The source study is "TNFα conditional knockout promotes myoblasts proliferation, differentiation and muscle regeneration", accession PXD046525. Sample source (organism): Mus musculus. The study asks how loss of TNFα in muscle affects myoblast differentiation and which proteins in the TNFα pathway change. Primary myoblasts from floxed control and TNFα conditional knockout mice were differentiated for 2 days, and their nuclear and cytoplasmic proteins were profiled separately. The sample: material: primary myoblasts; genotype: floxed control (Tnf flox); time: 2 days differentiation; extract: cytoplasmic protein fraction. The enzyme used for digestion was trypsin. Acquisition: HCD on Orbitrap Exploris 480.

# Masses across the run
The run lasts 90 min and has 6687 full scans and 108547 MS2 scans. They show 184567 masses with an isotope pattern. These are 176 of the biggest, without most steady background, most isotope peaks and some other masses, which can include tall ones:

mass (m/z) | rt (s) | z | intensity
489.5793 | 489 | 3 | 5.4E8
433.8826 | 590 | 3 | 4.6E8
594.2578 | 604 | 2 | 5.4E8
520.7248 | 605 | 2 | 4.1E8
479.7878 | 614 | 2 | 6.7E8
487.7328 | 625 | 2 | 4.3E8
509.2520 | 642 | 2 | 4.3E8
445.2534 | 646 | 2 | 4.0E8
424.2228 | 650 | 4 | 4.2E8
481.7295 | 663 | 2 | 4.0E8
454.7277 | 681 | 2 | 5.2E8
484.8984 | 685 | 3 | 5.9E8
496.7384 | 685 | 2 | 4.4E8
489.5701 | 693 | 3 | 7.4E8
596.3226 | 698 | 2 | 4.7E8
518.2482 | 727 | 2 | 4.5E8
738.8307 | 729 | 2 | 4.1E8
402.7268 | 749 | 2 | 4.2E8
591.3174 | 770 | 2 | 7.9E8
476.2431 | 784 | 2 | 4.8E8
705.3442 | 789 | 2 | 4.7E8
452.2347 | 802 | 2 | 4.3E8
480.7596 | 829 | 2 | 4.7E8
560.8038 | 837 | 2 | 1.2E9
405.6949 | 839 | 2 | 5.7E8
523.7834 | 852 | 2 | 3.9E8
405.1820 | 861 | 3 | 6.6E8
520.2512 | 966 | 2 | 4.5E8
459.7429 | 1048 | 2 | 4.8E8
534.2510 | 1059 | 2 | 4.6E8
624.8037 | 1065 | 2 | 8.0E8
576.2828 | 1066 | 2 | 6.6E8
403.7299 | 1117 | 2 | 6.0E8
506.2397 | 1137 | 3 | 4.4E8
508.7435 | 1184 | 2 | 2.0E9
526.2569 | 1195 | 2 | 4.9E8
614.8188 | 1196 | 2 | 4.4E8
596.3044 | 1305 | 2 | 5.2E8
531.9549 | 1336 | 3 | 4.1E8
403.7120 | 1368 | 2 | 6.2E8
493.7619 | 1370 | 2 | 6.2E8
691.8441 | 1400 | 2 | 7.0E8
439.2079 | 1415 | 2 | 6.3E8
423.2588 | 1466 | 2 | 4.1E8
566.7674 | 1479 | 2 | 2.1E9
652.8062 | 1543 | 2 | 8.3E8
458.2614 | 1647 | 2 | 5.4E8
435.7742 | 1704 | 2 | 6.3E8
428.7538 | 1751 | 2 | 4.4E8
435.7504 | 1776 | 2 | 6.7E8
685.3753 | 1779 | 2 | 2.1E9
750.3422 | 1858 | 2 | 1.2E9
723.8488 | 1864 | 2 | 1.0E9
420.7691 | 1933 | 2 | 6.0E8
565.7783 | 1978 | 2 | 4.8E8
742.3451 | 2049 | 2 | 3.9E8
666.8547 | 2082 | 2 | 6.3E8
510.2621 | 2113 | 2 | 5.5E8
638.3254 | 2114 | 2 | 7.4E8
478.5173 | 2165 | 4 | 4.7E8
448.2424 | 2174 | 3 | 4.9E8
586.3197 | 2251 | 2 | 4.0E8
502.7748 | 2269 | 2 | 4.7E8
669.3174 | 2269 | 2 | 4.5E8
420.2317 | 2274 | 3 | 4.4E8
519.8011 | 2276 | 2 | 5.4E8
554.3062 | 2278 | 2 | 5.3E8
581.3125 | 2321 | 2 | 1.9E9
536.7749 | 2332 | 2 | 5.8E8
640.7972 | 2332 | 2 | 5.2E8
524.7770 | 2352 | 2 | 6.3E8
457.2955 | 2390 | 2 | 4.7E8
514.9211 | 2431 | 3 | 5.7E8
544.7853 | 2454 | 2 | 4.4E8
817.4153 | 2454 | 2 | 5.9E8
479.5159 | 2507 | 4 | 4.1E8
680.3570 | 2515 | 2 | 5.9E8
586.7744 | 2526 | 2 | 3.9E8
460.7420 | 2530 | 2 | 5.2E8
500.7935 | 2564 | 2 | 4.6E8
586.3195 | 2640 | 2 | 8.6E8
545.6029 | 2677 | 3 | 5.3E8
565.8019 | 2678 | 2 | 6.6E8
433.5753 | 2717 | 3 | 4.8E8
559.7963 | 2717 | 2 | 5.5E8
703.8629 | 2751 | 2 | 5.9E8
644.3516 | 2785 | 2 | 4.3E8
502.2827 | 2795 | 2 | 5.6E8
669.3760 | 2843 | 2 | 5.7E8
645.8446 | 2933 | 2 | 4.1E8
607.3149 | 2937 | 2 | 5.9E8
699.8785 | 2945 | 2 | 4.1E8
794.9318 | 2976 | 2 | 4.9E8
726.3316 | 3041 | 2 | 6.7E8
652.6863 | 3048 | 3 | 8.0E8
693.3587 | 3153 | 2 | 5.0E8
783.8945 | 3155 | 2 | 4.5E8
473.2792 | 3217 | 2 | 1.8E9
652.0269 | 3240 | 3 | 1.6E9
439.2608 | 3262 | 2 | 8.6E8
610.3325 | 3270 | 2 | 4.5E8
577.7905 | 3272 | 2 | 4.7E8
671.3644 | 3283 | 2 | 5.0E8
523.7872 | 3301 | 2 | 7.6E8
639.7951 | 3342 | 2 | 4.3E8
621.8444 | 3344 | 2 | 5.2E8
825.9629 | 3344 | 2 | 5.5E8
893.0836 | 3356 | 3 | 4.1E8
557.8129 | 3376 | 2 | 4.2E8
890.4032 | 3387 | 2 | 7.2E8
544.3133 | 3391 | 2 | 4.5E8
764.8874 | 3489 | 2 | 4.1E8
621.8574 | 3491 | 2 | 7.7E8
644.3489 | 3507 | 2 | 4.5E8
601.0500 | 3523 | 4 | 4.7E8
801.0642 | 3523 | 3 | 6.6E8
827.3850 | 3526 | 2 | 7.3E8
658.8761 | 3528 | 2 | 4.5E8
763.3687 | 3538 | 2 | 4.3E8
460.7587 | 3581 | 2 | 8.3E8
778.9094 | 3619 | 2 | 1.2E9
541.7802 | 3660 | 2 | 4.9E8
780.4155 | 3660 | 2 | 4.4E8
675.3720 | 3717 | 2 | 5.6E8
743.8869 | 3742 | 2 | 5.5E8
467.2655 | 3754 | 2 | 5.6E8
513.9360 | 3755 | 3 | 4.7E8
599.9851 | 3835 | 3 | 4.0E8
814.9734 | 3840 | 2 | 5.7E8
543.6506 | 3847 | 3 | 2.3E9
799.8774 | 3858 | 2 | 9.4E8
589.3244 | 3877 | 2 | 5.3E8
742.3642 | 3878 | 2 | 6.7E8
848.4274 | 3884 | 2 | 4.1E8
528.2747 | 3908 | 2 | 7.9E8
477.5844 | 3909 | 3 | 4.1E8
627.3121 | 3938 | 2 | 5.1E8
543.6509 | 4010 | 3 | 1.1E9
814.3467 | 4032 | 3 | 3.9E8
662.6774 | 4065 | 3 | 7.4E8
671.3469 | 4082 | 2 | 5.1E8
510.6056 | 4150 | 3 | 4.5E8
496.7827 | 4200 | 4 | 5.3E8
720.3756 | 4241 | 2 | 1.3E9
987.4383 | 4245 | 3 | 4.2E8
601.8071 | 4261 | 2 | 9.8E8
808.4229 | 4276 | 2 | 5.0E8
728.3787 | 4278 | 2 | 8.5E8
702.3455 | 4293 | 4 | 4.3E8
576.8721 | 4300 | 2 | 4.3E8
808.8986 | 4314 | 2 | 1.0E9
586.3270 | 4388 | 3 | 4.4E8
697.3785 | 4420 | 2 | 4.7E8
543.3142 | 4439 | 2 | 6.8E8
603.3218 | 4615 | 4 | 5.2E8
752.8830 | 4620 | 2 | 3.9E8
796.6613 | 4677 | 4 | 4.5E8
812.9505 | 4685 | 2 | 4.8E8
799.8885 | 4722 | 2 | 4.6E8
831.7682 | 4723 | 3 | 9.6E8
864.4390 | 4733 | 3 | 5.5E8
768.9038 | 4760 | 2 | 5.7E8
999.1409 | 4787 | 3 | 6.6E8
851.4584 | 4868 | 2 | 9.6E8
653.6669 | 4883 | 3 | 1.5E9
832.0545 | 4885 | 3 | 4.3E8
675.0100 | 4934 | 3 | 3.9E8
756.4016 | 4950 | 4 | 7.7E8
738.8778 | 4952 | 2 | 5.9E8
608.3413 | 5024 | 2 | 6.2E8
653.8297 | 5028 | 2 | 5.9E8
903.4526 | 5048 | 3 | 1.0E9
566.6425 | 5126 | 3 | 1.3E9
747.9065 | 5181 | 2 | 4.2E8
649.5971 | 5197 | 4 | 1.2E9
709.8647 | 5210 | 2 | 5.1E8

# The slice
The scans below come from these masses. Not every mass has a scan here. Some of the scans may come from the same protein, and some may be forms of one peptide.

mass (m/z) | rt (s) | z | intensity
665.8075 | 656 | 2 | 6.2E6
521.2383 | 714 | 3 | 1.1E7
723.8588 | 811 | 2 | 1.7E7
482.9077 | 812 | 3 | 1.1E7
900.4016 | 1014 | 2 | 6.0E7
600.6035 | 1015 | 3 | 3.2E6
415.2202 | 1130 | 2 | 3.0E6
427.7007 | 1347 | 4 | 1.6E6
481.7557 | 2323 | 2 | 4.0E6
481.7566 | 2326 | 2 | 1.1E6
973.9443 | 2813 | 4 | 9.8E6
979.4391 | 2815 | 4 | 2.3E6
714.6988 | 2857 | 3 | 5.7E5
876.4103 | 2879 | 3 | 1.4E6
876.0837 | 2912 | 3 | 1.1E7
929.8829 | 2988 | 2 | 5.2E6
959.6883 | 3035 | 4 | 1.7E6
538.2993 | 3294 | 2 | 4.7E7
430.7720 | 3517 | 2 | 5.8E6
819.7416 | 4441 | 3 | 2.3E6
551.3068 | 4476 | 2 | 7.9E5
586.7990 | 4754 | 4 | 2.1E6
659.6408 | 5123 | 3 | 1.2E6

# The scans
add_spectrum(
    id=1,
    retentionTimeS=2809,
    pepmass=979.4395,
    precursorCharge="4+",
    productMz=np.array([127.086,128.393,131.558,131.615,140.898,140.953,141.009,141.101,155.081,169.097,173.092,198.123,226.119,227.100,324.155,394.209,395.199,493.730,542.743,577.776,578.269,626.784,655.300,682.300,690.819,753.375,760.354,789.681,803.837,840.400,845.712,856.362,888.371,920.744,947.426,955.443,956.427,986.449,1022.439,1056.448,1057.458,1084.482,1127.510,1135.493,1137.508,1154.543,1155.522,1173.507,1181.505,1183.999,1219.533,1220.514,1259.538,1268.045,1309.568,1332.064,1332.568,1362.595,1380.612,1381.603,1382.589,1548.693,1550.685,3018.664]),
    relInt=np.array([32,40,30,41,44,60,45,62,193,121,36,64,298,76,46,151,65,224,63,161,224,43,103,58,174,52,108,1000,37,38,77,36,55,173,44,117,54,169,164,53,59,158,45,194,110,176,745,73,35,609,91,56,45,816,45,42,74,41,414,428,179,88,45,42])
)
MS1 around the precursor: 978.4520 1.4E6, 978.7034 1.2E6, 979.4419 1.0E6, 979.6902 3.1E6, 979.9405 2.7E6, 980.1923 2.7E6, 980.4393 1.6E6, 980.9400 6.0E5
Sequence: VPAPESTASDEAPGAPAPPEPPESC(cam)APEPAPEGPSQSER, carrying a sodium ion in place of a proton (+21.982 Da) at an undetermined site
Confidence: 40%
Also possible: anything else, 60%
From: Matrix-remodeling-associated protein 7 (Mxra7, Q9CZH7), if the peptide is right
Fragment matches: 1268.045 [y24++], 1155.522 [b12], 1183.999 [y22++], 1380.612 [b15], 226.119 [APG internal], 493.730 [y9++], 1135.493 [y21++], 155.081 [PG internal], 1154.543 [y11], 690.819 [y13++], 986.449 [y9], 577.776 [y11++], 1084.482 [b11], 394.209 [PGAPA internal], 169.097 [PA internal], 955.443 [b10], 1137.508 [b12-H2O], 760.354 [y7], 1219.533 [y23++], 1548.693 [b17], 227.100 [PE internal], 1332.568 [y26++ M+1], 141.101 [PA-CO internal], 682.300 [y13-NH3++], 753.375 [b8], 324.155 [PPE internal], 1127.510 [a12], 1259.538 [y24-NH3++], 1309.568 [b14], 1332.064 [y26++], 1362.595 [b15-H2O], 840.400 [b9], 173.092 [TA internal], 127.086 [PG-CO internal]

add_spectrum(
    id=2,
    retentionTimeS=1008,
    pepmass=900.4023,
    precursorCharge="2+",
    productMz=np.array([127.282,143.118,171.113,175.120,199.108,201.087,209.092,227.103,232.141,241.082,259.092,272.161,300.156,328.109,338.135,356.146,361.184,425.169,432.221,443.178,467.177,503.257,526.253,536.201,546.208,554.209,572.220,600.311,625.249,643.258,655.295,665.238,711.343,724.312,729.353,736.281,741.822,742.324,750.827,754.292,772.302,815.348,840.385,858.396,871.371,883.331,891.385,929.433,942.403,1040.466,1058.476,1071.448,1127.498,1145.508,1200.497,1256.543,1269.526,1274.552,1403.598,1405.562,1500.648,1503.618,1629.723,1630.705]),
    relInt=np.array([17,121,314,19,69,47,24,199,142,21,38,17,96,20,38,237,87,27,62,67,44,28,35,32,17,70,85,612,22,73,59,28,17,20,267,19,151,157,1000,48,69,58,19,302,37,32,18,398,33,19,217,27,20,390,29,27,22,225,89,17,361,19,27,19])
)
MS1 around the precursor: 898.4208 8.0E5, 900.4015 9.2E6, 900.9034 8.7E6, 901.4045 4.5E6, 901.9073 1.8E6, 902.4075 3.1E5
Sequence: VAEPEESEAEEPAAEGR
Confidence: 99%
From: Matrix-remodeling-associated protein 7 (Mxra7, Q9CZH7)
Fragment matches: 750.827 [y14++], 600.311 [y6], 929.433 [y9], 1145.508 [y11], 1500.648 [y14], 171.113 [b2], 858.396 [y8], 729.353 [y7], 356.146 [EPE internal], 1274.552 [y12], 1058.476 [y10], 227.103 [EP internal], 742.324 [b7], 741.822 [y14-H2O++], 232.141 [y2], 143.118 [a2], 300.156 [b3], 1403.598 [y13], 361.184 [y3], 572.220 [PEESE internal], 643.258 [PEESEA internal], 199.108 [EP-CO internal], 443.178 [PEES internal], 432.221 [y4], 655.295 [b6], 815.348 [y15++], 201.087 [AE internal], 338.135 [EPE-H2O internal], 259.092 [EE internal], 871.371 [b8], 526.253 [b5], 942.403 [b9], 1200.497 [b11], 503.257 [y5], 1256.543 [y12-H2O], 1071.448 [b10], 209.092 [EP-H2O internal], 241.082 [EE-H2O internal], 1127.498 [y11-H2O], 724.312 [b7-H2O], 840.385 [y8-H2O], 175.120 [y1], 1040.466 [y10-H2O], 711.343 [y7-H2O], 272.161 [a3]

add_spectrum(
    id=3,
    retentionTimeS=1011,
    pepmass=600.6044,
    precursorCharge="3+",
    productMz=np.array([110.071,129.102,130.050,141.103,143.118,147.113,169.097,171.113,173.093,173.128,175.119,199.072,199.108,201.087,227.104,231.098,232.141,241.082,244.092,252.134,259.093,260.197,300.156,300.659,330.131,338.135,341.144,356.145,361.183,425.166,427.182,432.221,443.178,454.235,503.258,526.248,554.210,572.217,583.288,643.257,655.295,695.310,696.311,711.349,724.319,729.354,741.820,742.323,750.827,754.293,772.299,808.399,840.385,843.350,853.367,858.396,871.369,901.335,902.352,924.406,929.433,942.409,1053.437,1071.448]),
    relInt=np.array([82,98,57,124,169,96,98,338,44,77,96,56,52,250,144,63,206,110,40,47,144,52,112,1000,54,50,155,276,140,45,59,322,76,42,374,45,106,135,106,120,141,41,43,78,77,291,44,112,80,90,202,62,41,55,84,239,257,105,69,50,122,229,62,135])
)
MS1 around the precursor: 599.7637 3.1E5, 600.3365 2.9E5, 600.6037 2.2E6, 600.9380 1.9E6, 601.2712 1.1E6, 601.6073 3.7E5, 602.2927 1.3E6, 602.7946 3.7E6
Same neutral mass as scan 2, at another charge and at about the same time. The peaks in common include that scan's y2, y3, y4, y5, y7, y8, y9 and y14++.
Sequence: VAEPEESEAEEPAAEGR
Confidence: 99%
From: Matrix-remodeling-associated protein 7 (Mxra7, Q9CZH7)
Fragment matches: 300.659 [y6++], 503.258 [y5], 171.113 [b2], 432.221 [y4], 729.354 [y7], 356.145 [EPE internal], 871.369 [b8], 201.087 [AE internal], 858.396 [y8], 942.409 [b9], 232.141 [y2], 143.118 [a2], 259.093 [EE internal], 227.104 [EP internal], 655.295 [b6], 361.183 [y3], 572.217 [PEESE internal], 1071.448 [b10], 141.103 [PA-CO internal], 929.433 [y9], 643.257 [PEESEA internal], 300.156 [b3], 742.323 [b7], 241.082 [EE-H2O internal], 583.288 [y6-NH3], 169.097 [PA internal], 175.119 [y1], 853.367 [b8-H2O], 750.827 [y14++], 711.349 [y7-H2O], 724.319 [b7-H2O], 443.178 [PEES internal], 231.098 [EE-CO internal], 1053.437 [b10-H2O], 427.182 [AEPE internal], 330.131 [EAE internal], 199.108 [EP-CO internal], 338.135 [EPE-H2O internal], 252.134 [y5++], 526.248 [b5], 741.820 [y14-H2O++], 173.093 [AE-CO internal], 840.385 [y8-H2O]

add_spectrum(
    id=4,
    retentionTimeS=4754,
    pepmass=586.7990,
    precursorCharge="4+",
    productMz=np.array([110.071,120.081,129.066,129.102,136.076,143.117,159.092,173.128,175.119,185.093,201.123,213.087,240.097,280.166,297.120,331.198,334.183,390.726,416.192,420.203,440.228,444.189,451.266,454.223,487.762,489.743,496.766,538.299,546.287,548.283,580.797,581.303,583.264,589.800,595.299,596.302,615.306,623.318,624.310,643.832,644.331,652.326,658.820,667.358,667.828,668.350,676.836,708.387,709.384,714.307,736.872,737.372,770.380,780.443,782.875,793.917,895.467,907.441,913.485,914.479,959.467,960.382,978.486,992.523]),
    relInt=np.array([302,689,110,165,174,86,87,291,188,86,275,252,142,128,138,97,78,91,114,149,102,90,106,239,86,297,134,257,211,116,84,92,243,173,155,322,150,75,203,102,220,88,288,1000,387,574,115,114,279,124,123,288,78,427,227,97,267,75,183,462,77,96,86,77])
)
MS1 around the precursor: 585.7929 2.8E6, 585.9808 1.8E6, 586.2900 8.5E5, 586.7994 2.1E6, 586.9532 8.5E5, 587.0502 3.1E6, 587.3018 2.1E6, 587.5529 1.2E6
Sequence: SLLHGDFHALSSSPDLFS(-h2o)YIR
Confidence: 45%
Also possible: anything else, 55%
From: Amino acid transporter heavy chain SLC3A2 (Slc3a2, P10852), if the peptide is right
Fragment matches: 667.358 [y5], 120.081 [imm F], 780.443 [y6], 667.828 [b13-H2O++], 110.071 [imm H], 489.743 [b9++], 173.128 [a2], 201.123 [b2], 895.467 [y7], 213.087 [PD internal], 454.223 [b8++], 782.875 [b15++], 546.287 [b10++], 624.310 [b12-H2O++], 175.119 [y1], 136.076 [imm Y], 589.800 [b11++], 496.766 [y8++], 676.836 [b13++], 451.266 [b4], 581.303 [b11-H2O++ M+1], 390.726 [y6++], 978.486 [b9], 185.093 [SP internal], 487.762 [y8-H2O++], 580.797 [b11-H2O++], 334.183 [y5++], 770.380 [b7], 992.523 [y8], 907.441 [b8], 623.318 [b6]

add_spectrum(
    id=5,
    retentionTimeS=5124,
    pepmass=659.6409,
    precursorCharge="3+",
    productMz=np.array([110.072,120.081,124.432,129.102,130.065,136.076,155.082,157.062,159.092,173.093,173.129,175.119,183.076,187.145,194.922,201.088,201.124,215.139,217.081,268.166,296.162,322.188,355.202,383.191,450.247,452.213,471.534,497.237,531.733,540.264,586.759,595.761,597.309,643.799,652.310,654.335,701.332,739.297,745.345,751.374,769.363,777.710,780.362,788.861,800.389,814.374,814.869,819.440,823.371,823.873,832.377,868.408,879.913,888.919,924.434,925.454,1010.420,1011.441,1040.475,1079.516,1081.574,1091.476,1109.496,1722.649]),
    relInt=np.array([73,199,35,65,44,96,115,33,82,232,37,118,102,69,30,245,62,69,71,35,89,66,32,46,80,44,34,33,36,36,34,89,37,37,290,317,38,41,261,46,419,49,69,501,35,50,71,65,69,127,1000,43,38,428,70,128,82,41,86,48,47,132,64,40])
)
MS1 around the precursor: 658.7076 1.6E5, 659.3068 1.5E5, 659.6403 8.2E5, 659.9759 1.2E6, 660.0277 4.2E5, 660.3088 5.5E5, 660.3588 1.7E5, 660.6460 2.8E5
Sequence: EALSSWLQDGVDGFQFR and a sodium ion in place of a proton (+21.982 Da), position not fixed by the fragments
Confidence: 90%
From: Amino acid transporter heavy chain SLC3A2 (Slc3a2, P10852)
Fragment matches: 832.377 [y14++], 788.861 [y13++], 888.919 [y15++], 769.363 [y6], 654.335 [y5], 652.310 [y11++], 745.345 [y12++], 201.088 [b2], 173.093 [a2], 120.081 [imm F], 1091.476 [b10-H2O], 925.454 [y8], 823.873 [y14-NH3++], 175.119 [y1], 183.076 [b2-H2O], 296.162 [b3-H2O], 595.761 [y10++], 159.092 [imm W], 450.247 [y3], 924.434 [y16++], 823.371 [y14-H2O++], 322.188 [y2], 1109.496 [b10], 201.124 [LS internal], 383.191 [b4-H2O], 879.913 [y15-H2O++], 597.309 [y4], 643.799 [y11-NH3++], 173.129 [LS-CO internal], 531.733 [y9++], 586.759 [y10-H2O++]

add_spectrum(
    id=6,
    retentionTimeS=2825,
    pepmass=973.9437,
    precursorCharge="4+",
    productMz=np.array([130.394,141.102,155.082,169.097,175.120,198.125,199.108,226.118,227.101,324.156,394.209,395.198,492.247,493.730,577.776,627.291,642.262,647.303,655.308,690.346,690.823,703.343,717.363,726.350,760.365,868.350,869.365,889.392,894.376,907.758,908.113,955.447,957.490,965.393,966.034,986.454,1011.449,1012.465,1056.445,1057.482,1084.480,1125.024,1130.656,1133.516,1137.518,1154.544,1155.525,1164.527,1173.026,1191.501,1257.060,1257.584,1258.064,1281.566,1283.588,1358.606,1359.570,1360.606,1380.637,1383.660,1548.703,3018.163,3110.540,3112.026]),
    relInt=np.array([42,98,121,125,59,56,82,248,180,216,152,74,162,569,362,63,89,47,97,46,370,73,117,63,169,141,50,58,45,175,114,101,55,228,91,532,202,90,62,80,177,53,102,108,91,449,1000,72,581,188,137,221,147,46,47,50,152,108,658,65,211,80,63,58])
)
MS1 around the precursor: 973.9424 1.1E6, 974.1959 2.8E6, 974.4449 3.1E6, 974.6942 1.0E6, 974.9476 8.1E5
Sequence: VPAPESTASDEAPGAPAPPEPPESC(cam)APEPAPEGPSQSER
Confidence: 90%
From: Matrix-remodeling-associated protein 7 (Mxra7, Q9CZH7)
Fragment matches: 1155.525 [b12], 1380.637 [b15], 1173.026 [y22++], 493.730 [y9++], 986.454 [y9], 1154.544 [y11], 690.823 [y13++], 577.776 [y11++], 226.118 [APG internal], 324.156 [PPE internal], 1548.703 [b17], 1011.449 [y19++], 227.101 [PE internal], 1084.480 [b11], 760.365 [y7], 492.247 [PAPPE internal], 394.209 [PGAPA internal], 1257.060 [y24++], 169.097 [PA internal], 155.082 [PG internal], 1360.606 [y27-H2O++], 955.447 [b10], 141.102 [PA-CO internal], 1137.518 [b12-H2O], 199.108 [PE-CO internal], 1057.482 [y10], 703.343 [y6], 1164.527 [y22-NH3++], 726.350 [y14++], 175.120 [y1], 889.392 [y8], 647.303 [PPEPPE internal], 1283.588 [y12]

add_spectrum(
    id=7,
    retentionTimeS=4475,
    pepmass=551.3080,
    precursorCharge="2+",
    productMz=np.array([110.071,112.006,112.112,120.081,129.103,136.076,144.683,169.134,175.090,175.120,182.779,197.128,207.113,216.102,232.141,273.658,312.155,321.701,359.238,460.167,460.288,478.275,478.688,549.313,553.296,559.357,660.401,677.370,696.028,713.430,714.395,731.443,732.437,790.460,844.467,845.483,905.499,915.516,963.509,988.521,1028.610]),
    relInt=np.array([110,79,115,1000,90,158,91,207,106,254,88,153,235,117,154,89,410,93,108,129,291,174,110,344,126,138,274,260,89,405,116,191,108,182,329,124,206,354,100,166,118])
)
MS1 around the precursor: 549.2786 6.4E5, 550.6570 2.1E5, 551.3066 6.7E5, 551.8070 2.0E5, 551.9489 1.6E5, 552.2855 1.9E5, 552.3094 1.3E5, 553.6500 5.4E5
Sequence: (+26)-IGDLQAFVGR
Confidence: 65%
Also possible: anything else, 35%
From: Amino acid transporter heavy chain SLC3A2 (Slc3a2, P10852), if the peptide is right
Fragment matches: 120.081 [imm F], 312.155 [b3], 549.313 [y5], 677.370 [y6], 175.120 [y1], 169.134 [a2], 905.499 [y8], 790.460 [y7], 478.275 [y4], 232.141 [y2], 197.128 [b2], 553.296 [b5], 112.112 [a1]

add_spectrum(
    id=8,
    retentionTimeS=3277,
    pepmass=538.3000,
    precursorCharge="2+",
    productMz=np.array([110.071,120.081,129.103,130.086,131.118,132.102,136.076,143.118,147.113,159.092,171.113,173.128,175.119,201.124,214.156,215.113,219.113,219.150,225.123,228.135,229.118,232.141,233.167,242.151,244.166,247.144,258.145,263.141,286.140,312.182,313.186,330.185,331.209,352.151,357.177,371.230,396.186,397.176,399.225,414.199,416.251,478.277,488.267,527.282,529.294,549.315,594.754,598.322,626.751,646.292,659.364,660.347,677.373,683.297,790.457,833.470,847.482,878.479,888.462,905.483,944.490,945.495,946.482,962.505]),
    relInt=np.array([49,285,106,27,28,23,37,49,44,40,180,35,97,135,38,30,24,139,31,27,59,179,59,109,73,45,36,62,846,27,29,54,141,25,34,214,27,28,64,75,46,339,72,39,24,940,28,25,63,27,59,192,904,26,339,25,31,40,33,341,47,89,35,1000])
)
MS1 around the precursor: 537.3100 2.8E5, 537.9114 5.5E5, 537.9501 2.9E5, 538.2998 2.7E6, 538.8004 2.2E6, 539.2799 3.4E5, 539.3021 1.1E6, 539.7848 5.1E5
Sequence: IGDLQAFVGR
Confidence: 99%
From: Amino acid transporter heavy chain SLC3A2 (Slc3a2, P10852)
Fragment matches: 962.505 [y9], 549.315 [y5], 677.373 [y6], 286.140 [b3], 905.483 [y8], 478.277 [y4], 790.457 [y7], 120.081 [imm F], 371.230 [a4], 660.347 [y6-NH3], 171.113 [b2], 232.141 [y2], 331.209 [y3], 219.150 [FV-CO internal], 201.124 [DL-CO internal], 242.151 [LQ internal], 175.119 [y1], 414.199 [GDLQ internal], 399.225 [b4], 229.118 [DL internal], 143.118 [a2], 944.490 [y9-H2O], 247.144 [FV internal], 527.282 [b5], 214.156 [LQ-CO internal], 258.145 [a3], 357.177 [DLQ internal], 888.462 [y8-NH3], 215.113 [y2-NH3], 313.186 [LQA internal], 598.322 [b6], 529.294 [parent-H2O++], 219.113 [AF internal]

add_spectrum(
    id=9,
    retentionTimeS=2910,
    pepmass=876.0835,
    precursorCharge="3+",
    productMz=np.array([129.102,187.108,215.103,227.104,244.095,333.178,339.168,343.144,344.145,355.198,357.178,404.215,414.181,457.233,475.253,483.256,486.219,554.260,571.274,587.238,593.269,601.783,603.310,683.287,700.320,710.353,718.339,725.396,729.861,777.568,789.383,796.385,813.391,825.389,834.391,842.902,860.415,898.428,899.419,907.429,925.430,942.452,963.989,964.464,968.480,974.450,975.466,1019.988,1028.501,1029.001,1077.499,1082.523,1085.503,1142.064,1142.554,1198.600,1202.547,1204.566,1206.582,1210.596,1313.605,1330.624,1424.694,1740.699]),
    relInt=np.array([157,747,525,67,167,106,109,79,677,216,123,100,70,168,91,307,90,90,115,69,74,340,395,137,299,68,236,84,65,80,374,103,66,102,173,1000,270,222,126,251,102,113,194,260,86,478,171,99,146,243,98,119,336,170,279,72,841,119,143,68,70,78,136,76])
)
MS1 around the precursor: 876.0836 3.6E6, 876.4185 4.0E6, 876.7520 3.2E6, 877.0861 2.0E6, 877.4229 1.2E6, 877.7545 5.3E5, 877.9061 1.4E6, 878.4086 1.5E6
Sequence: DVELNELEPEKQPMNAADGAAAGEK
Confidence: 99%
From: Amino acid transporter heavy chain SLC3A2 (Slc3a2, P10852)
Fragment matches: 842.902 [y17++], 1202.547 [y13], 187.108 [a2], 344.145 [b3], 215.103 [b2], 974.450 [y11], 603.310 [y7], 789.383 [y9], 601.783 [y13++], 1085.503 [y21++], 483.256 [PEKQ internal], 700.320 [b6], 860.415 [y10], 907.429 [y18++], 1029.001 [y20++ M+1], 718.339 [y8], 898.428 [y18-H2O++], 355.198 [PEK internal], 834.391 [y17-NH3++], 1142.064 [y22++], 457.233 [b4], 244.095 [NE internal], 129.102 [y1-H2O], 1028.501 [y20++], 1206.582 [y23++], 683.287 [b6-NH3], 1424.694 [b12], 357.178 [ELN internal], 571.274 [b5], 942.452 [b8], 339.168 [ELN-H2O internal], 333.178 [y3], 796.385 [b7-NH3], 925.430 [b8-NH3], 404.215 [y4], 1019.988 [y20-NH3++], 475.253 [y5], 486.219 [ELNE internal], 343.144 [PMN internal], 1330.624 [y14], 593.269 [y13-NH3++], 1313.605 [y14-NH3], 414.181 [PMNA internal], 227.104 [EP internal], 813.391 [b7], 729.861 [y15++]

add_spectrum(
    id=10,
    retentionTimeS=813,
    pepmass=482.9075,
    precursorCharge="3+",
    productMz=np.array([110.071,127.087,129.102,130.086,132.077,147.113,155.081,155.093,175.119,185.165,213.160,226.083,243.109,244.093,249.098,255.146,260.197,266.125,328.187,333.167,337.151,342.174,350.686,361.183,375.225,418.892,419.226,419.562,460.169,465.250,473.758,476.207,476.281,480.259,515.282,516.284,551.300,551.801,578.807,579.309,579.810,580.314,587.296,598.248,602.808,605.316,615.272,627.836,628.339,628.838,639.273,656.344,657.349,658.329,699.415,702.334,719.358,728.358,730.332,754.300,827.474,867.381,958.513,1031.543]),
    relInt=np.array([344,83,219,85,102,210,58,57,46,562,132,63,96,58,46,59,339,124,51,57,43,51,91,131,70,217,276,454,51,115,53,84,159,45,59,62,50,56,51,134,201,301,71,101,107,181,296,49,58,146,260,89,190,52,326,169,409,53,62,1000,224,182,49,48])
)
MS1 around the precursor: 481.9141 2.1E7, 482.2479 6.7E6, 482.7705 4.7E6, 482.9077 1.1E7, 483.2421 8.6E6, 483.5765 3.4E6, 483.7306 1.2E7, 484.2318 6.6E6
Sequence: NQKDEINETDLK
Confidence: 99%
From: Amino acid transporter heavy chain SLC3A2 (Slc3a2, P10852)
Fragment matches: 719.358 [y6], 260.197 [y2], 615.272 [b5], 129.102 [y1-H2O], 147.113 [y1], 605.316 [y5], 702.334 [y6-NH3], 602.808 [y10++], 598.248 [b5-NH3], 243.109 [b2], 130.086 [y1-NH3], 375.225 [y3], 226.083 [b2-NH3], 728.358 [b6], 658.329 [y11-NH3++], 460.169 [NETD internal]

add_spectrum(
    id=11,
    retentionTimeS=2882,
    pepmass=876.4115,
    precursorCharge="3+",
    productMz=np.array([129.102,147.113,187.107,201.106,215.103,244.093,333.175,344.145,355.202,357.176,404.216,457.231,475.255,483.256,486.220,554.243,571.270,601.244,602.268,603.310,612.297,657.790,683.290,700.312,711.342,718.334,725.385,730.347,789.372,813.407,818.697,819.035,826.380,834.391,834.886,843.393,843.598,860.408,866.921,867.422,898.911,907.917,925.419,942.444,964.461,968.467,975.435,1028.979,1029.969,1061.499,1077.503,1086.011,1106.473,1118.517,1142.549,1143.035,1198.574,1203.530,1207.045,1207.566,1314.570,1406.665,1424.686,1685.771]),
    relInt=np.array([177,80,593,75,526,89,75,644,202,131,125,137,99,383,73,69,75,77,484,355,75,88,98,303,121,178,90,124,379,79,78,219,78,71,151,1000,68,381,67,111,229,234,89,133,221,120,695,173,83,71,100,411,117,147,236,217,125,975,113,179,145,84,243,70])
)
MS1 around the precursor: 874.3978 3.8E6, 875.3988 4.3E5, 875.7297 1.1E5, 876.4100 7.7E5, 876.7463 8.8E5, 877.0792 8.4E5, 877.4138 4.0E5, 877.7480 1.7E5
Compared with scan 9, this peptide measures about 0.98 Da heavier. The peaks in common include that scan's b12, y3, y4, y5, y7, y8, y9 and y10. Shifted by that mass, divided by the ion's charge: scan 9's y11 to 975.435, y13 to 1203.530, y13++ to 602.268, y15++ to 730.347, y17++ to 843.393.
Sequence: DVELNELEPEKQPMN(deam)AADGAAAGEK
Confidence: 99%
From: Amino acid transporter heavy chain SLC3A2 (Slc3a2, P10852)
Fragment matches: 843.393 [y17++], 1203.530 [y13], 975.435 [y11], 344.145 [b3], 187.107 [a2], 215.103 [b2], 602.268 [y13++], 1086.011 [y21++], 483.256 [PEKQ internal], 860.408 [y10], 789.372 [y9], 603.310 [y7], 700.312 [b6], 1424.686 [b12], 1142.549 [y22++], 907.917 [y18++], 898.911 [y18-H2O++], 964.461 [y19++], 718.334 [y8], 129.102 [y1-H2O], 1028.979 [y20++], 834.886 [y17-NH3++], 1314.570 [y14-NH3], 457.231 [b4], 942.444 [b8], 357.176 [ELN internal], 404.216 [y4], 730.347 [y15++], 1106.473 [y12], 1207.045 [y23++], 1077.503 [y21-NH3++], 475.255 [y5], 683.290 [b6-NH3], 244.093 [NE internal], 925.419 [b8-NH3], 657.790 [y14-NH3++], 1406.665 [b12-H2O], 147.113 [y1], 813.407 [b7], 333.175 [y3], 571.270 [b5], 486.220 [ELNE internal], 834.391 [y17-H2O++], 1685.771 [y17], 554.243 [b5-NH3]

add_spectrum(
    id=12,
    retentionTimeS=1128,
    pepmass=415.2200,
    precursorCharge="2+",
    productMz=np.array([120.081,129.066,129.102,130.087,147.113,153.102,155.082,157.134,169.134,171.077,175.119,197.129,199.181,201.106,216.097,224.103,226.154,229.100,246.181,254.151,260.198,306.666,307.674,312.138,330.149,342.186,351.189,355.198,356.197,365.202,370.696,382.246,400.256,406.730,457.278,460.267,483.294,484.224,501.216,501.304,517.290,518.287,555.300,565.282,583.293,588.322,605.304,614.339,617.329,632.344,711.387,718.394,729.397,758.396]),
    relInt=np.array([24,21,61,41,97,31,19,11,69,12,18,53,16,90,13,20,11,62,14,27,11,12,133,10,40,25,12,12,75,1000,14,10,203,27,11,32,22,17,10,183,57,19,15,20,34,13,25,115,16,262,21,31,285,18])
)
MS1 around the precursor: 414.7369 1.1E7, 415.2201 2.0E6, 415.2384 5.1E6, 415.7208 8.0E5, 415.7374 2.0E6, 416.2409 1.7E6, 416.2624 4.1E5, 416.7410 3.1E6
Sequence: AGSPGWVR
Confidence: 90%
From: Amino acid transporter heavy chain SLC3A2 (Slc3a2, P10852)
Fragment matches: 307.674 [y5++], 614.339 [y5], 517.290 [y4], 460.267 [y3], 342.186 [y6-H2O++], 129.066 [b2], 175.119 [y1], 758.396 [y7], 370.696 [y7-H2O++], 216.097 [b3], 351.189 [y6++]

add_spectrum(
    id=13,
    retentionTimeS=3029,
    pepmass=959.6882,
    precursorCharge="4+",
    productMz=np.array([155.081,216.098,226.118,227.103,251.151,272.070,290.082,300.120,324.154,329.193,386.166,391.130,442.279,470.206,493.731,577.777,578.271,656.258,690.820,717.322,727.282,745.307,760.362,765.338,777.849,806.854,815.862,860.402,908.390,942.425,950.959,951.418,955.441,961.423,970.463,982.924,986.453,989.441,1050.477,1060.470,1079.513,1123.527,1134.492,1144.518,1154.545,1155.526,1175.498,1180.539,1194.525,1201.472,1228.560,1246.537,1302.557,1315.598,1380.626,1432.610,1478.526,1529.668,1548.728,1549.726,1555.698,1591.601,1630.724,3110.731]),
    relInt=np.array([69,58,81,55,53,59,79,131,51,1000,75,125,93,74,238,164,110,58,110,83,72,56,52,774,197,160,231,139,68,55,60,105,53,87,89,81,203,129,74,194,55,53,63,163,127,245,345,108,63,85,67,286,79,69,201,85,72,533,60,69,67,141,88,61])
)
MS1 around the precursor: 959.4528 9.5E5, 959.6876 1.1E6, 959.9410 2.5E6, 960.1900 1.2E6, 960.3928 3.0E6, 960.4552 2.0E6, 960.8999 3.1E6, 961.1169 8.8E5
Relative to scan 6, the neutral mass is about 57.02 Da lighter. The peaks in common include scan 6's b15, b17, y7, y9, y9++, y11, y11++ and y13++. Shifted by that mass, divided by the ion's charge: scan 6's y19++ to 982.924, y22++ to 1144.518, y24++ to 1228.560.
Sequence: VPAPESTASDEAPGAPAPPEPPESCAPEPAPEGPSQSER
Confidence: 90%
From: Matrix-remodeling-associated protein 7 (Mxra7, Q9CZH7)
Fragment matches: 1155.526 [b12], 493.731 [y9++], 986.453 [y9], 1380.626 [b15], 777.849 [y15++], 577.777 [y11++], 1144.518 [y22++], 1154.545 [y11], 391.130 [ESCA internal], 690.820 [y13++], 982.924 [y19++], 226.118 [APG internal], 1549.726 [b17 M+1], 1228.560 [y24++], 1548.728 [b17], 955.441 [b10], 760.362 [y7], 324.154 [PPE internal]

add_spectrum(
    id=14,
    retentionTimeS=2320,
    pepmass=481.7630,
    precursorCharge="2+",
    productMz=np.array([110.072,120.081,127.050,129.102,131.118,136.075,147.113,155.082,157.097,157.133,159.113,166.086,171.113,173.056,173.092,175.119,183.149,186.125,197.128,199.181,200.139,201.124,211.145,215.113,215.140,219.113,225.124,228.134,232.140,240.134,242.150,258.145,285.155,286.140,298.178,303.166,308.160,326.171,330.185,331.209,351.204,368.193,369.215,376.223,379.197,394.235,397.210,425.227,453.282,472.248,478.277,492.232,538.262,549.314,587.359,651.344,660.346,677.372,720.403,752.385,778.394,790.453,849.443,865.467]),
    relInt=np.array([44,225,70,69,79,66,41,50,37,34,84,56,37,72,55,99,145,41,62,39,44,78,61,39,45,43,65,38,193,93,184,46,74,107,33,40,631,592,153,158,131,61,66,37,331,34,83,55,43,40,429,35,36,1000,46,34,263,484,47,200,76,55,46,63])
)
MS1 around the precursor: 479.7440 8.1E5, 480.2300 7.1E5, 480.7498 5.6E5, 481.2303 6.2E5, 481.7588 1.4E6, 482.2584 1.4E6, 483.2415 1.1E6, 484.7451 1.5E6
Relative to scan 8, this peptide measures about 113.07 Da lighter. Shared peaks include scan 8's y1, y2, y3, y4, y5, y6 and y7.
Sequence: GDLQAFVGR
Confidence: 90%
From: Amino acid transporter heavy chain SLC3A2 (Slc3a2, P10852)
Fragment matches: 549.314 [y5], 677.372 [y6], 478.277 [y4], 660.346 [y6-NH3], 120.081 [imm F], 232.140 [y2], 242.150 [LQ internal], 331.209 [y3], 286.140 [b3], 175.119 [y1], 173.056 [b2], 129.102 [VG-CO internal], 790.453 [y7], 258.145 [a3], 219.113 [AF internal], 215.113 [y2-NH3], 157.097 [VG internal]

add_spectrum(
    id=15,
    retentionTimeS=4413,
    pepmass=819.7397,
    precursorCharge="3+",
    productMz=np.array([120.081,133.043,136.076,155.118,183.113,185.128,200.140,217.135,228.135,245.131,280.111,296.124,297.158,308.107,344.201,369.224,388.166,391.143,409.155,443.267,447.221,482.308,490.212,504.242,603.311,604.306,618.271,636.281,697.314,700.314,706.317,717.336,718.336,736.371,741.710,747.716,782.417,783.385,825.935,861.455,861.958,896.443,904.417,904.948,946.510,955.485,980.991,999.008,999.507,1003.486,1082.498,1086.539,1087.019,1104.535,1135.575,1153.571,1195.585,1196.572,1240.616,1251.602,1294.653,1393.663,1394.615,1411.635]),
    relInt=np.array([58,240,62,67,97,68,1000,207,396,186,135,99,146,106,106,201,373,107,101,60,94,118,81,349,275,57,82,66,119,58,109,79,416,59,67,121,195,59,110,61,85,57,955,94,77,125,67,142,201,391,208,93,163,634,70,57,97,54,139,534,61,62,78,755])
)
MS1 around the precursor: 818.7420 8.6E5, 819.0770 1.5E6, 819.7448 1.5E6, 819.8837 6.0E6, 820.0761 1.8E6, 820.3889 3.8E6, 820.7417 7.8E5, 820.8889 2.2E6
Sequence: ESPFSTSASPLLSGSQHFDIPPR
Confidence: 90%
From: Exportin-1 (Xpo1, Q6P5F9)
Fragment matches: 1104.535 [b11], 369.224 [y3], 999.507 [y19++ M+1], 782.417 [y14++], 999.008 [y19++], 1240.616 [y11], 955.485 [y18++], 747.716 [y21+++], 482.308 [y4], 825.935 [y15++], 296.124 [b3-H2O], 861.958 [y16++ M+1], 1135.575 [y10-H2O], 861.455 [y16++], 120.081 [imm F], 1153.571 [y10], 896.443 [y17-NH3++]
Likely interfering peptide: NIC(cam)FTVWDVGGQDK [z=2] - 228.135 [b2], 388.166 [b3], 447.221 [y4], 504.242 [y5], 603.311 [y6], 636.281 [b5], 718.336 [y7], 904.417 [y8], 1003.486 [y9], 1251.602 [y11], 1411.635 [y12]

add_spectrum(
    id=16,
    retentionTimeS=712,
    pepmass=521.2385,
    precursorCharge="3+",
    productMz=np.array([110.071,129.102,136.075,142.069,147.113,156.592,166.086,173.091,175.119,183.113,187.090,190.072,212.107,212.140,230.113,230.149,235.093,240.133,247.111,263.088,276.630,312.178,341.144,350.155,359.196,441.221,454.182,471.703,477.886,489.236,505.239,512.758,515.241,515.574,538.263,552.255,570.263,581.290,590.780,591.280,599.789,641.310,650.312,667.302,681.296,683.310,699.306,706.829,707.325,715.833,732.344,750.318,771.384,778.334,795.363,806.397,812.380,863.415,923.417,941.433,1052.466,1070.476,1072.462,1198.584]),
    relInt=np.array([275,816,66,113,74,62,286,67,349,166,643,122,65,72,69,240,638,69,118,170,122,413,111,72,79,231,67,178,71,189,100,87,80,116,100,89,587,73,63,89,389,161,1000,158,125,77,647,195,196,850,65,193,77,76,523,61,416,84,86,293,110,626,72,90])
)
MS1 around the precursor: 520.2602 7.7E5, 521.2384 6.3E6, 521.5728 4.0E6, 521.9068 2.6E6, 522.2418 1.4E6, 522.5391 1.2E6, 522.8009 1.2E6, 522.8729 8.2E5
Sequence: MMTKEELEEEHR
Confidence: 99%
From: Matrix-remodeling-associated protein 7 (Mxra7, Q9CZH7)
Fragment matches: 650.312 [y10++], 715.833 [y11++], 699.306 [y5], 235.093 [a2], 1070.476 [y8], 570.263 [y4], 795.363 [y6-NH3], 312.178 [y2], 599.789 [y9++], 175.119 [y1], 941.433 [y7], 110.071 [imm H], 230.149 [TK internal], 441.221 [y3], 707.325 [y11-NH3++], 706.829 [y11-H2O++], 750.318 [b6], 263.088 [b2], 641.310 [y10-H2O++], 681.296 [y5-H2O], 276.630 [y4-H2O++], 1052.466 [y8-H2O], 591.280 [y9-NH3++], 552.255 [y4-H2O], 923.417 [y7-H2O], 212.140 [TK-H2O internal], 350.155 [y5++], 212.107 [y3-H2O++], 590.780 [y9-H2O++], 156.592 [y2++]

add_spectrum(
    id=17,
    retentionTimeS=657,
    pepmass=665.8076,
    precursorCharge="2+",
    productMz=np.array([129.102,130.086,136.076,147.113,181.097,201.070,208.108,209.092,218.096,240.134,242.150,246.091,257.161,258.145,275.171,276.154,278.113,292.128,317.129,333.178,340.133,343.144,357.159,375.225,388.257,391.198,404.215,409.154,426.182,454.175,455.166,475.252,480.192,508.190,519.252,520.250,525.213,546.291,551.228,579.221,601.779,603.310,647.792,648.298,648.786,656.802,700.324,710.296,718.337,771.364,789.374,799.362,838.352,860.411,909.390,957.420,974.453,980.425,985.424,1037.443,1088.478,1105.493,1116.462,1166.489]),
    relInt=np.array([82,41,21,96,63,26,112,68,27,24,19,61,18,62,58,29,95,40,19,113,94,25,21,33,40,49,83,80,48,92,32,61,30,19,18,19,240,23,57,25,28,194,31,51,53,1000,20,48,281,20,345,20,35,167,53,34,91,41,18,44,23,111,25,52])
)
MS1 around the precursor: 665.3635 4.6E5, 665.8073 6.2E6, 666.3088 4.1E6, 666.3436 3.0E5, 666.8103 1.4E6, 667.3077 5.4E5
Relative to scan 9, this peptide measures about 1295.63 Da lighter. Shared peaks include scan 9's y4, y5, y7, y8, y9, y10, y11 and y13++.
Sequence: QPMNAADGAAAGEK
Confidence: 99%
From: Amino acid transporter heavy chain SLC3A2 (Slc3a2, P10852)
Fragment matches: 656.802 [parent-H2O++], 789.374 [y9], 718.337 [y8], 525.213 [b5-NH3], 603.310 [y7], 860.411 [y10], 333.178 [y3], 208.108 [b2-H2O], 1105.493 [y12], 147.113 [y1], 340.133 [b3-NH3], 454.175 [b4-NH3], 974.453 [y11], 404.215 [y4], 129.102 [y1-H2O], 209.092 [b2-NH3], 258.145 [y2-H2O], 246.091 [MN internal], 475.252 [y5], 909.390 [b10-H2O], 1166.489 [b13-H2O], 710.296 [b7-H2O], 1037.443 [b12-H2O], 130.086 [y1-NH3], 980.425 [b11-H2O], 838.352 [b9-H2O], 957.420 [y11-NH3], 276.154 [y2], 601.779 [y13++], 218.096 [MN-CO internal], 343.144 [PMN internal], 546.291 [y6], 1088.478 [y12-NH3], 357.159 [b3], 771.364 [y9-H2O], 700.324 [y8-H2O], 317.129 [MNA internal]

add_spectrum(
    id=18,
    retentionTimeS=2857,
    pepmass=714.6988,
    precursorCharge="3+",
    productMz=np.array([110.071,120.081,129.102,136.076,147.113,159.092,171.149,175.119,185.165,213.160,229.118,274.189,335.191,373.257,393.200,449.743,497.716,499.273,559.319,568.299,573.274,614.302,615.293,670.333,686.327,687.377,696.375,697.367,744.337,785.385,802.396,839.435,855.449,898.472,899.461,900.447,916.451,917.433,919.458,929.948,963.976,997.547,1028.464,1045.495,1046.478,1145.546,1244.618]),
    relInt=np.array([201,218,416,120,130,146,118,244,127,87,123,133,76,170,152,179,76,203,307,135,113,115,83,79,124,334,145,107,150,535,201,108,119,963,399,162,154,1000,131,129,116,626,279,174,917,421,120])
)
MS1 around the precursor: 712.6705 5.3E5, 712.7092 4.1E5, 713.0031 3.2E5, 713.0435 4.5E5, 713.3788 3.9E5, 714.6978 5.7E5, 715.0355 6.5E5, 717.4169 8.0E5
Sequence: MAKPEEVLVVEN(deam)DQGEVVR
Confidence: 98%
From: Exportin-1 (Xpo1, Q6P5F9)
Fragment matches: 917.433 [y8], 898.472 [b8], 1046.478 [y9], 997.547 [b9], 785.385 [b7], 1145.546 [y10], 687.377 [y6], 559.319 [y5], 1028.464 [y9-H2O], 175.119 [y1], 499.273 [b9++], 802.396 [y7], 449.743 [b8++], 373.257 [y3], 393.200 [b7++], 568.299 [PEEVL internal], 274.189 [y2], 185.165 [VL-CO internal], 686.327 [b6], 229.118 [EV internal], 1244.618 [y11], 614.302 [y11-NH3++], 573.274 [y10++], 213.160 [VL internal], 670.333 [y12-H2O++], 335.191 [y6-H2O++]

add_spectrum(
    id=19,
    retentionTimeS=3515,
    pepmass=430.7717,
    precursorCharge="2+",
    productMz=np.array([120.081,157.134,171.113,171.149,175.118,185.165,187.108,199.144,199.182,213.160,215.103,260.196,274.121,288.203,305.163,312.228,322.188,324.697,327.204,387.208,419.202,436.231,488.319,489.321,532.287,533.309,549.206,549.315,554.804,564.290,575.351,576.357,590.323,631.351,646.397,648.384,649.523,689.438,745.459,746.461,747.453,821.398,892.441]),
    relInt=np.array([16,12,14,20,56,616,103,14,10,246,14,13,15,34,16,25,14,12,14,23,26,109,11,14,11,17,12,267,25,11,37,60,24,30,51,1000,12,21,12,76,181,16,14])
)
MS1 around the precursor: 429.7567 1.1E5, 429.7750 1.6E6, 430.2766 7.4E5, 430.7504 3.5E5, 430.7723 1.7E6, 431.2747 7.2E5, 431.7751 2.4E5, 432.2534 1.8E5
Sequence: LVVLNFR
Confidence: 99%
From: Amino acid transporter heavy chain SLC3A2 (Slc3a2, P10852)
Fragment matches: 648.384 [y5], 185.165 [a2], 549.315 [y4], 213.160 [b2], 747.453 [y6], 436.231 [y3], 175.118 [y1], 631.351 [y5-NH3], 419.202 [y3-NH3], 312.228 [b3], 171.149 [VV-CO internal], 305.163 [y2-NH3], 120.081 [imm F], 322.188 [y2], 327.204 [VLN internal], 199.144 [VV internal], 324.697 [y5++], 532.287 [y4-NH3]

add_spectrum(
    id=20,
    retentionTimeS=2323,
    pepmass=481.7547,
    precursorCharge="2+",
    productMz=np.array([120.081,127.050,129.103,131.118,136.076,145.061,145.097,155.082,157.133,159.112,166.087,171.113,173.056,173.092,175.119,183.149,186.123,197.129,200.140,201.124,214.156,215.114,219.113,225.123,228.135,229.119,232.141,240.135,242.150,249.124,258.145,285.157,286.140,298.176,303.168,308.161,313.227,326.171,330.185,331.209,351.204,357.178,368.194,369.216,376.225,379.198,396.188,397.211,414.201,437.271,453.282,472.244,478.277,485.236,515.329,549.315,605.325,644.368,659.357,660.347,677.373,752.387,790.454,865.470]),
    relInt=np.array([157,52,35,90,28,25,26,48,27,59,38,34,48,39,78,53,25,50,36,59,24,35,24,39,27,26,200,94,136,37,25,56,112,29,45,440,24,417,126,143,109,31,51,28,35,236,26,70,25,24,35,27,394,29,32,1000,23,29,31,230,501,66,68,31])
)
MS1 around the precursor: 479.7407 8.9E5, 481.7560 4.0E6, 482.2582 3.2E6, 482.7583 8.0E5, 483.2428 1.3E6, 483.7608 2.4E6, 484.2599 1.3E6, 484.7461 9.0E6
Same precursor as scan 14 and at about the same time. Recurring here: scan 14's b3, y1, y2, y3, y4, y5, y6 and y7.
Sequence: GDLQAFVGR
Confidence: 90%
From: Amino acid transporter heavy chain SLC3A2 (Slc3a2, P10852)
Fragment matches: 549.315 [y5], 677.373 [y6], 478.277 [y4], 660.347 [y6-NH3], 232.141 [y2], 120.081 [imm F], 331.209 [y3], 242.150 [LQ internal], 286.140 [b3], 175.119 [y1], 790.454 [y7], 201.124 [DL-CO internal], 173.056 [b2], 215.114 [y2-NH3], 357.178 [DLQ internal], 485.236 [b5], 396.188 [b4-H2O], 229.119 [DL internal], 145.061 [a2], 258.145 [a3], 414.201 [b4], 214.156 [LQ-CO internal], 219.113 [AF internal]

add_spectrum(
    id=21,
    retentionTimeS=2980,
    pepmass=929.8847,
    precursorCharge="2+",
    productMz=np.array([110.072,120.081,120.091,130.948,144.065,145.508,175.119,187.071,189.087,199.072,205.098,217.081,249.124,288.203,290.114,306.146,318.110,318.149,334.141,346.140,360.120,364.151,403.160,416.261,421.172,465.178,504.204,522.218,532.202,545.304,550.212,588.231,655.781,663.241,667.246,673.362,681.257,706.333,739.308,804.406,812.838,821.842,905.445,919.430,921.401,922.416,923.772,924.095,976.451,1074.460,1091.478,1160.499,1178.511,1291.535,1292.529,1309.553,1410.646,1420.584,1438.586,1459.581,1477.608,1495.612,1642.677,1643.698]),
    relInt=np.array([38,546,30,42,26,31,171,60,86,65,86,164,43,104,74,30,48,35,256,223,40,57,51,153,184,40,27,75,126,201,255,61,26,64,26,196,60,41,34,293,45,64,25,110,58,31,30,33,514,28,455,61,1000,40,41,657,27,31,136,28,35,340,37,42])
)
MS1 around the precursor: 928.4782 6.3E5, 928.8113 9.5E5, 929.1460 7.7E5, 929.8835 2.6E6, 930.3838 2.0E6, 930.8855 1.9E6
Sequence: DTFGEMSDGDMQEQLR
Confidence: 99%
From: Matrix-remodeling-associated protein 7 (Mxra7, Q9CZH7)
Fragment matches: 1178.511 [y10], 1309.553 [y11], 120.081 [imm F], 976.451 [y8], 1091.478 [y9], 1495.612 [y13], 804.406 [y6], 334.141 [FGE internal], 550.212 [b5], 346.140 [b3-H2O], 545.304 [y4], 673.362 [y5], 421.172 [b4], 175.119 [y1], 217.081 [b2], 416.261 [y3], 1438.586 [y12], 532.202 [b5-H2O], 919.430 [y7], 288.203 [y2], 205.098 [FG internal], 189.087 [a2], 522.218 [a5], 199.072 [b2-H2O], 821.842 [y14++], 663.241 [b6-H2O], 1160.499 [y10-H2O], 681.257 [b6], 187.071 [GE internal], 364.151 [b3], 403.160 [b4-H2O], 318.110 [GEM internal], 812.838 [y14-H2O++], 249.124 [TF internal], 1292.529 [y11-NH3], 1291.535 [y11-H2O], 465.178 [FGEM internal], 1642.677 [y14], 1477.608 [y13-H2O], 739.308 [y13-H2O++], 1420.584 [y12-H2O], 306.146 [TFG internal], 1074.460 [y9-NH3]

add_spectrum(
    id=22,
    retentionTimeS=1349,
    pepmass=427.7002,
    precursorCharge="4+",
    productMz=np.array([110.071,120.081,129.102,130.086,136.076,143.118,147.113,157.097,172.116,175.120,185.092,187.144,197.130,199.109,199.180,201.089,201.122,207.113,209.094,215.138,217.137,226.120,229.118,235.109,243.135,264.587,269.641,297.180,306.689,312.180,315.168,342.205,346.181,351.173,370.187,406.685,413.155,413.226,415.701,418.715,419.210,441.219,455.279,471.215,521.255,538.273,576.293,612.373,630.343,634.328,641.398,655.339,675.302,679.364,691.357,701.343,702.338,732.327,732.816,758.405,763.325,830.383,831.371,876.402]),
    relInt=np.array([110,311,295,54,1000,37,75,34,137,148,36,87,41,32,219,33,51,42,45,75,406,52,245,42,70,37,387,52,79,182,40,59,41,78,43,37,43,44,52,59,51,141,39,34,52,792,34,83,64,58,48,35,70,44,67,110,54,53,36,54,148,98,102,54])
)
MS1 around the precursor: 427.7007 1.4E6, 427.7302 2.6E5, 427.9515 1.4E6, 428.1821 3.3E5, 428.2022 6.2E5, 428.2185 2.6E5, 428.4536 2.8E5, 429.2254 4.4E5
Sequence: MINKDFEEYPEHR
Confidence: 99%
From: Exportin-1 (Xpo1, Q6P5F9)
Fragment matches: 136.076 [imm Y], 538.273 [y4], 217.137 [a2], 269.641 [y4++], 120.081 [imm F], 312.180 [y2], 175.120 [y1], 441.219 [y3], 110.071 [imm H], 701.343 [y5], 830.383 [y6], 351.173 [y5++], 675.302 [y10++], 732.327 [y11++], 521.255 [y4-NH3], 415.701 [y6++], 406.685 [y6-H2O++], 471.215 [y7-H2O++]

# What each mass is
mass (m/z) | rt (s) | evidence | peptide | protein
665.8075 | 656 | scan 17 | QPMNAADGAAAGEK | Slc3a2
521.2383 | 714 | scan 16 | MMTKEELEEEHR | Mxra7
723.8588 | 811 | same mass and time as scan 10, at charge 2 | NQKDEINETDLK | Slc3a2
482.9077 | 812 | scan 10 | NQKDEINETDLK | Slc3a2
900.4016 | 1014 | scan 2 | VAEPEESEAEEPAAEGR | Mxra7
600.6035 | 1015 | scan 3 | VAEPEESEAEEPAAEGR | Mxra7
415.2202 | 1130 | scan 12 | AGSPGWVR | Slc3a2
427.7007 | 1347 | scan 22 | MINKDFEEYPEHR | Xpo1
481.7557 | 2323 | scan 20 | GDLQAFVGR | Slc3a2
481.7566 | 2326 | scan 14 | GDLQAFVGR | Slc3a2
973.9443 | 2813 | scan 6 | VPAPESTASDEAPGAPAPPEPPESC(cam)APEPAPEGPSQSER | Mxra7
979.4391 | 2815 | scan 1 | VPAPESTASDEAPGAPAPPEPPESC(cam)APEPAPEGPSQSER, carrying a sodium ion in place of a proton (+21.982 Da) at an undetermined site (only a guess) | Mxra7, if the peptide is right
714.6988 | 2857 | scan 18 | MAKPEEVLVVEN(deam)DQGEVVR | Xpo1
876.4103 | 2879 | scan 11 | DVELNELEPEKQPMN(deam)AADGAAAGEK | Slc3a2
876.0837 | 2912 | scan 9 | DVELNELEPEKQPMNAADGAAAGEK | Slc3a2
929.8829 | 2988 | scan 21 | DTFGEMSDGDMQEQLR | Mxra7
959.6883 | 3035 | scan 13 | VPAPESTASDEAPGAPAPPEPPESCAPEPAPEGPSQSER | Mxra7
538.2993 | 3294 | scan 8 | IGDLQAFVGR | Slc3a2
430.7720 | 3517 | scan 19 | LVVLNFR | Slc3a2
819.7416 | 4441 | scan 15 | ESPFSTSASPLLSGSQHFDIPPR | Xpo1
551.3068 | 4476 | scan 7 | (+26)-IGDLQAFVGR (uncertain) | Slc3a2, if the peptide is right
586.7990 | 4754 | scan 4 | SLLHGDFHALSSSPDLFS(-h2o)YIR (only a guess) | Slc3a2, if the peptide is right
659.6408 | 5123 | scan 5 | EALSSWLQDGVDGFQFR + a sodium ion in place of a proton (+21.982 Da) (site open) | Slc3a2

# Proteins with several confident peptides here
- Scans 2, 3, 6, 13, 16 and 21: 4 peptides of Matrix-remodeling-associated protein 7 (Mxra7, Q9CZH7). These scans cover residues 34-89, 130-141 and 159-174 of its 178 residues. Scan 1 may belong here too.
- Scans 5, 8, 9, 10, 11, 12, 14, 17, 19 and 20: 8 peptides of Amino acid transporter heavy chain SLC3A2 (Slc3a2, P10852). These scans cover residues 11-35, 66-73, 120-129, 160-171, 226-242 and 457-463 of its 526 residues. Scans 4 and 7 may belong here too.
- Scans 15, 18 and 22: 3 peptides of Exportin-1 (Xpo1, Q6P5F9). These scans cover residues 383-405, 424-442 and 833-845 of its 1071 residues.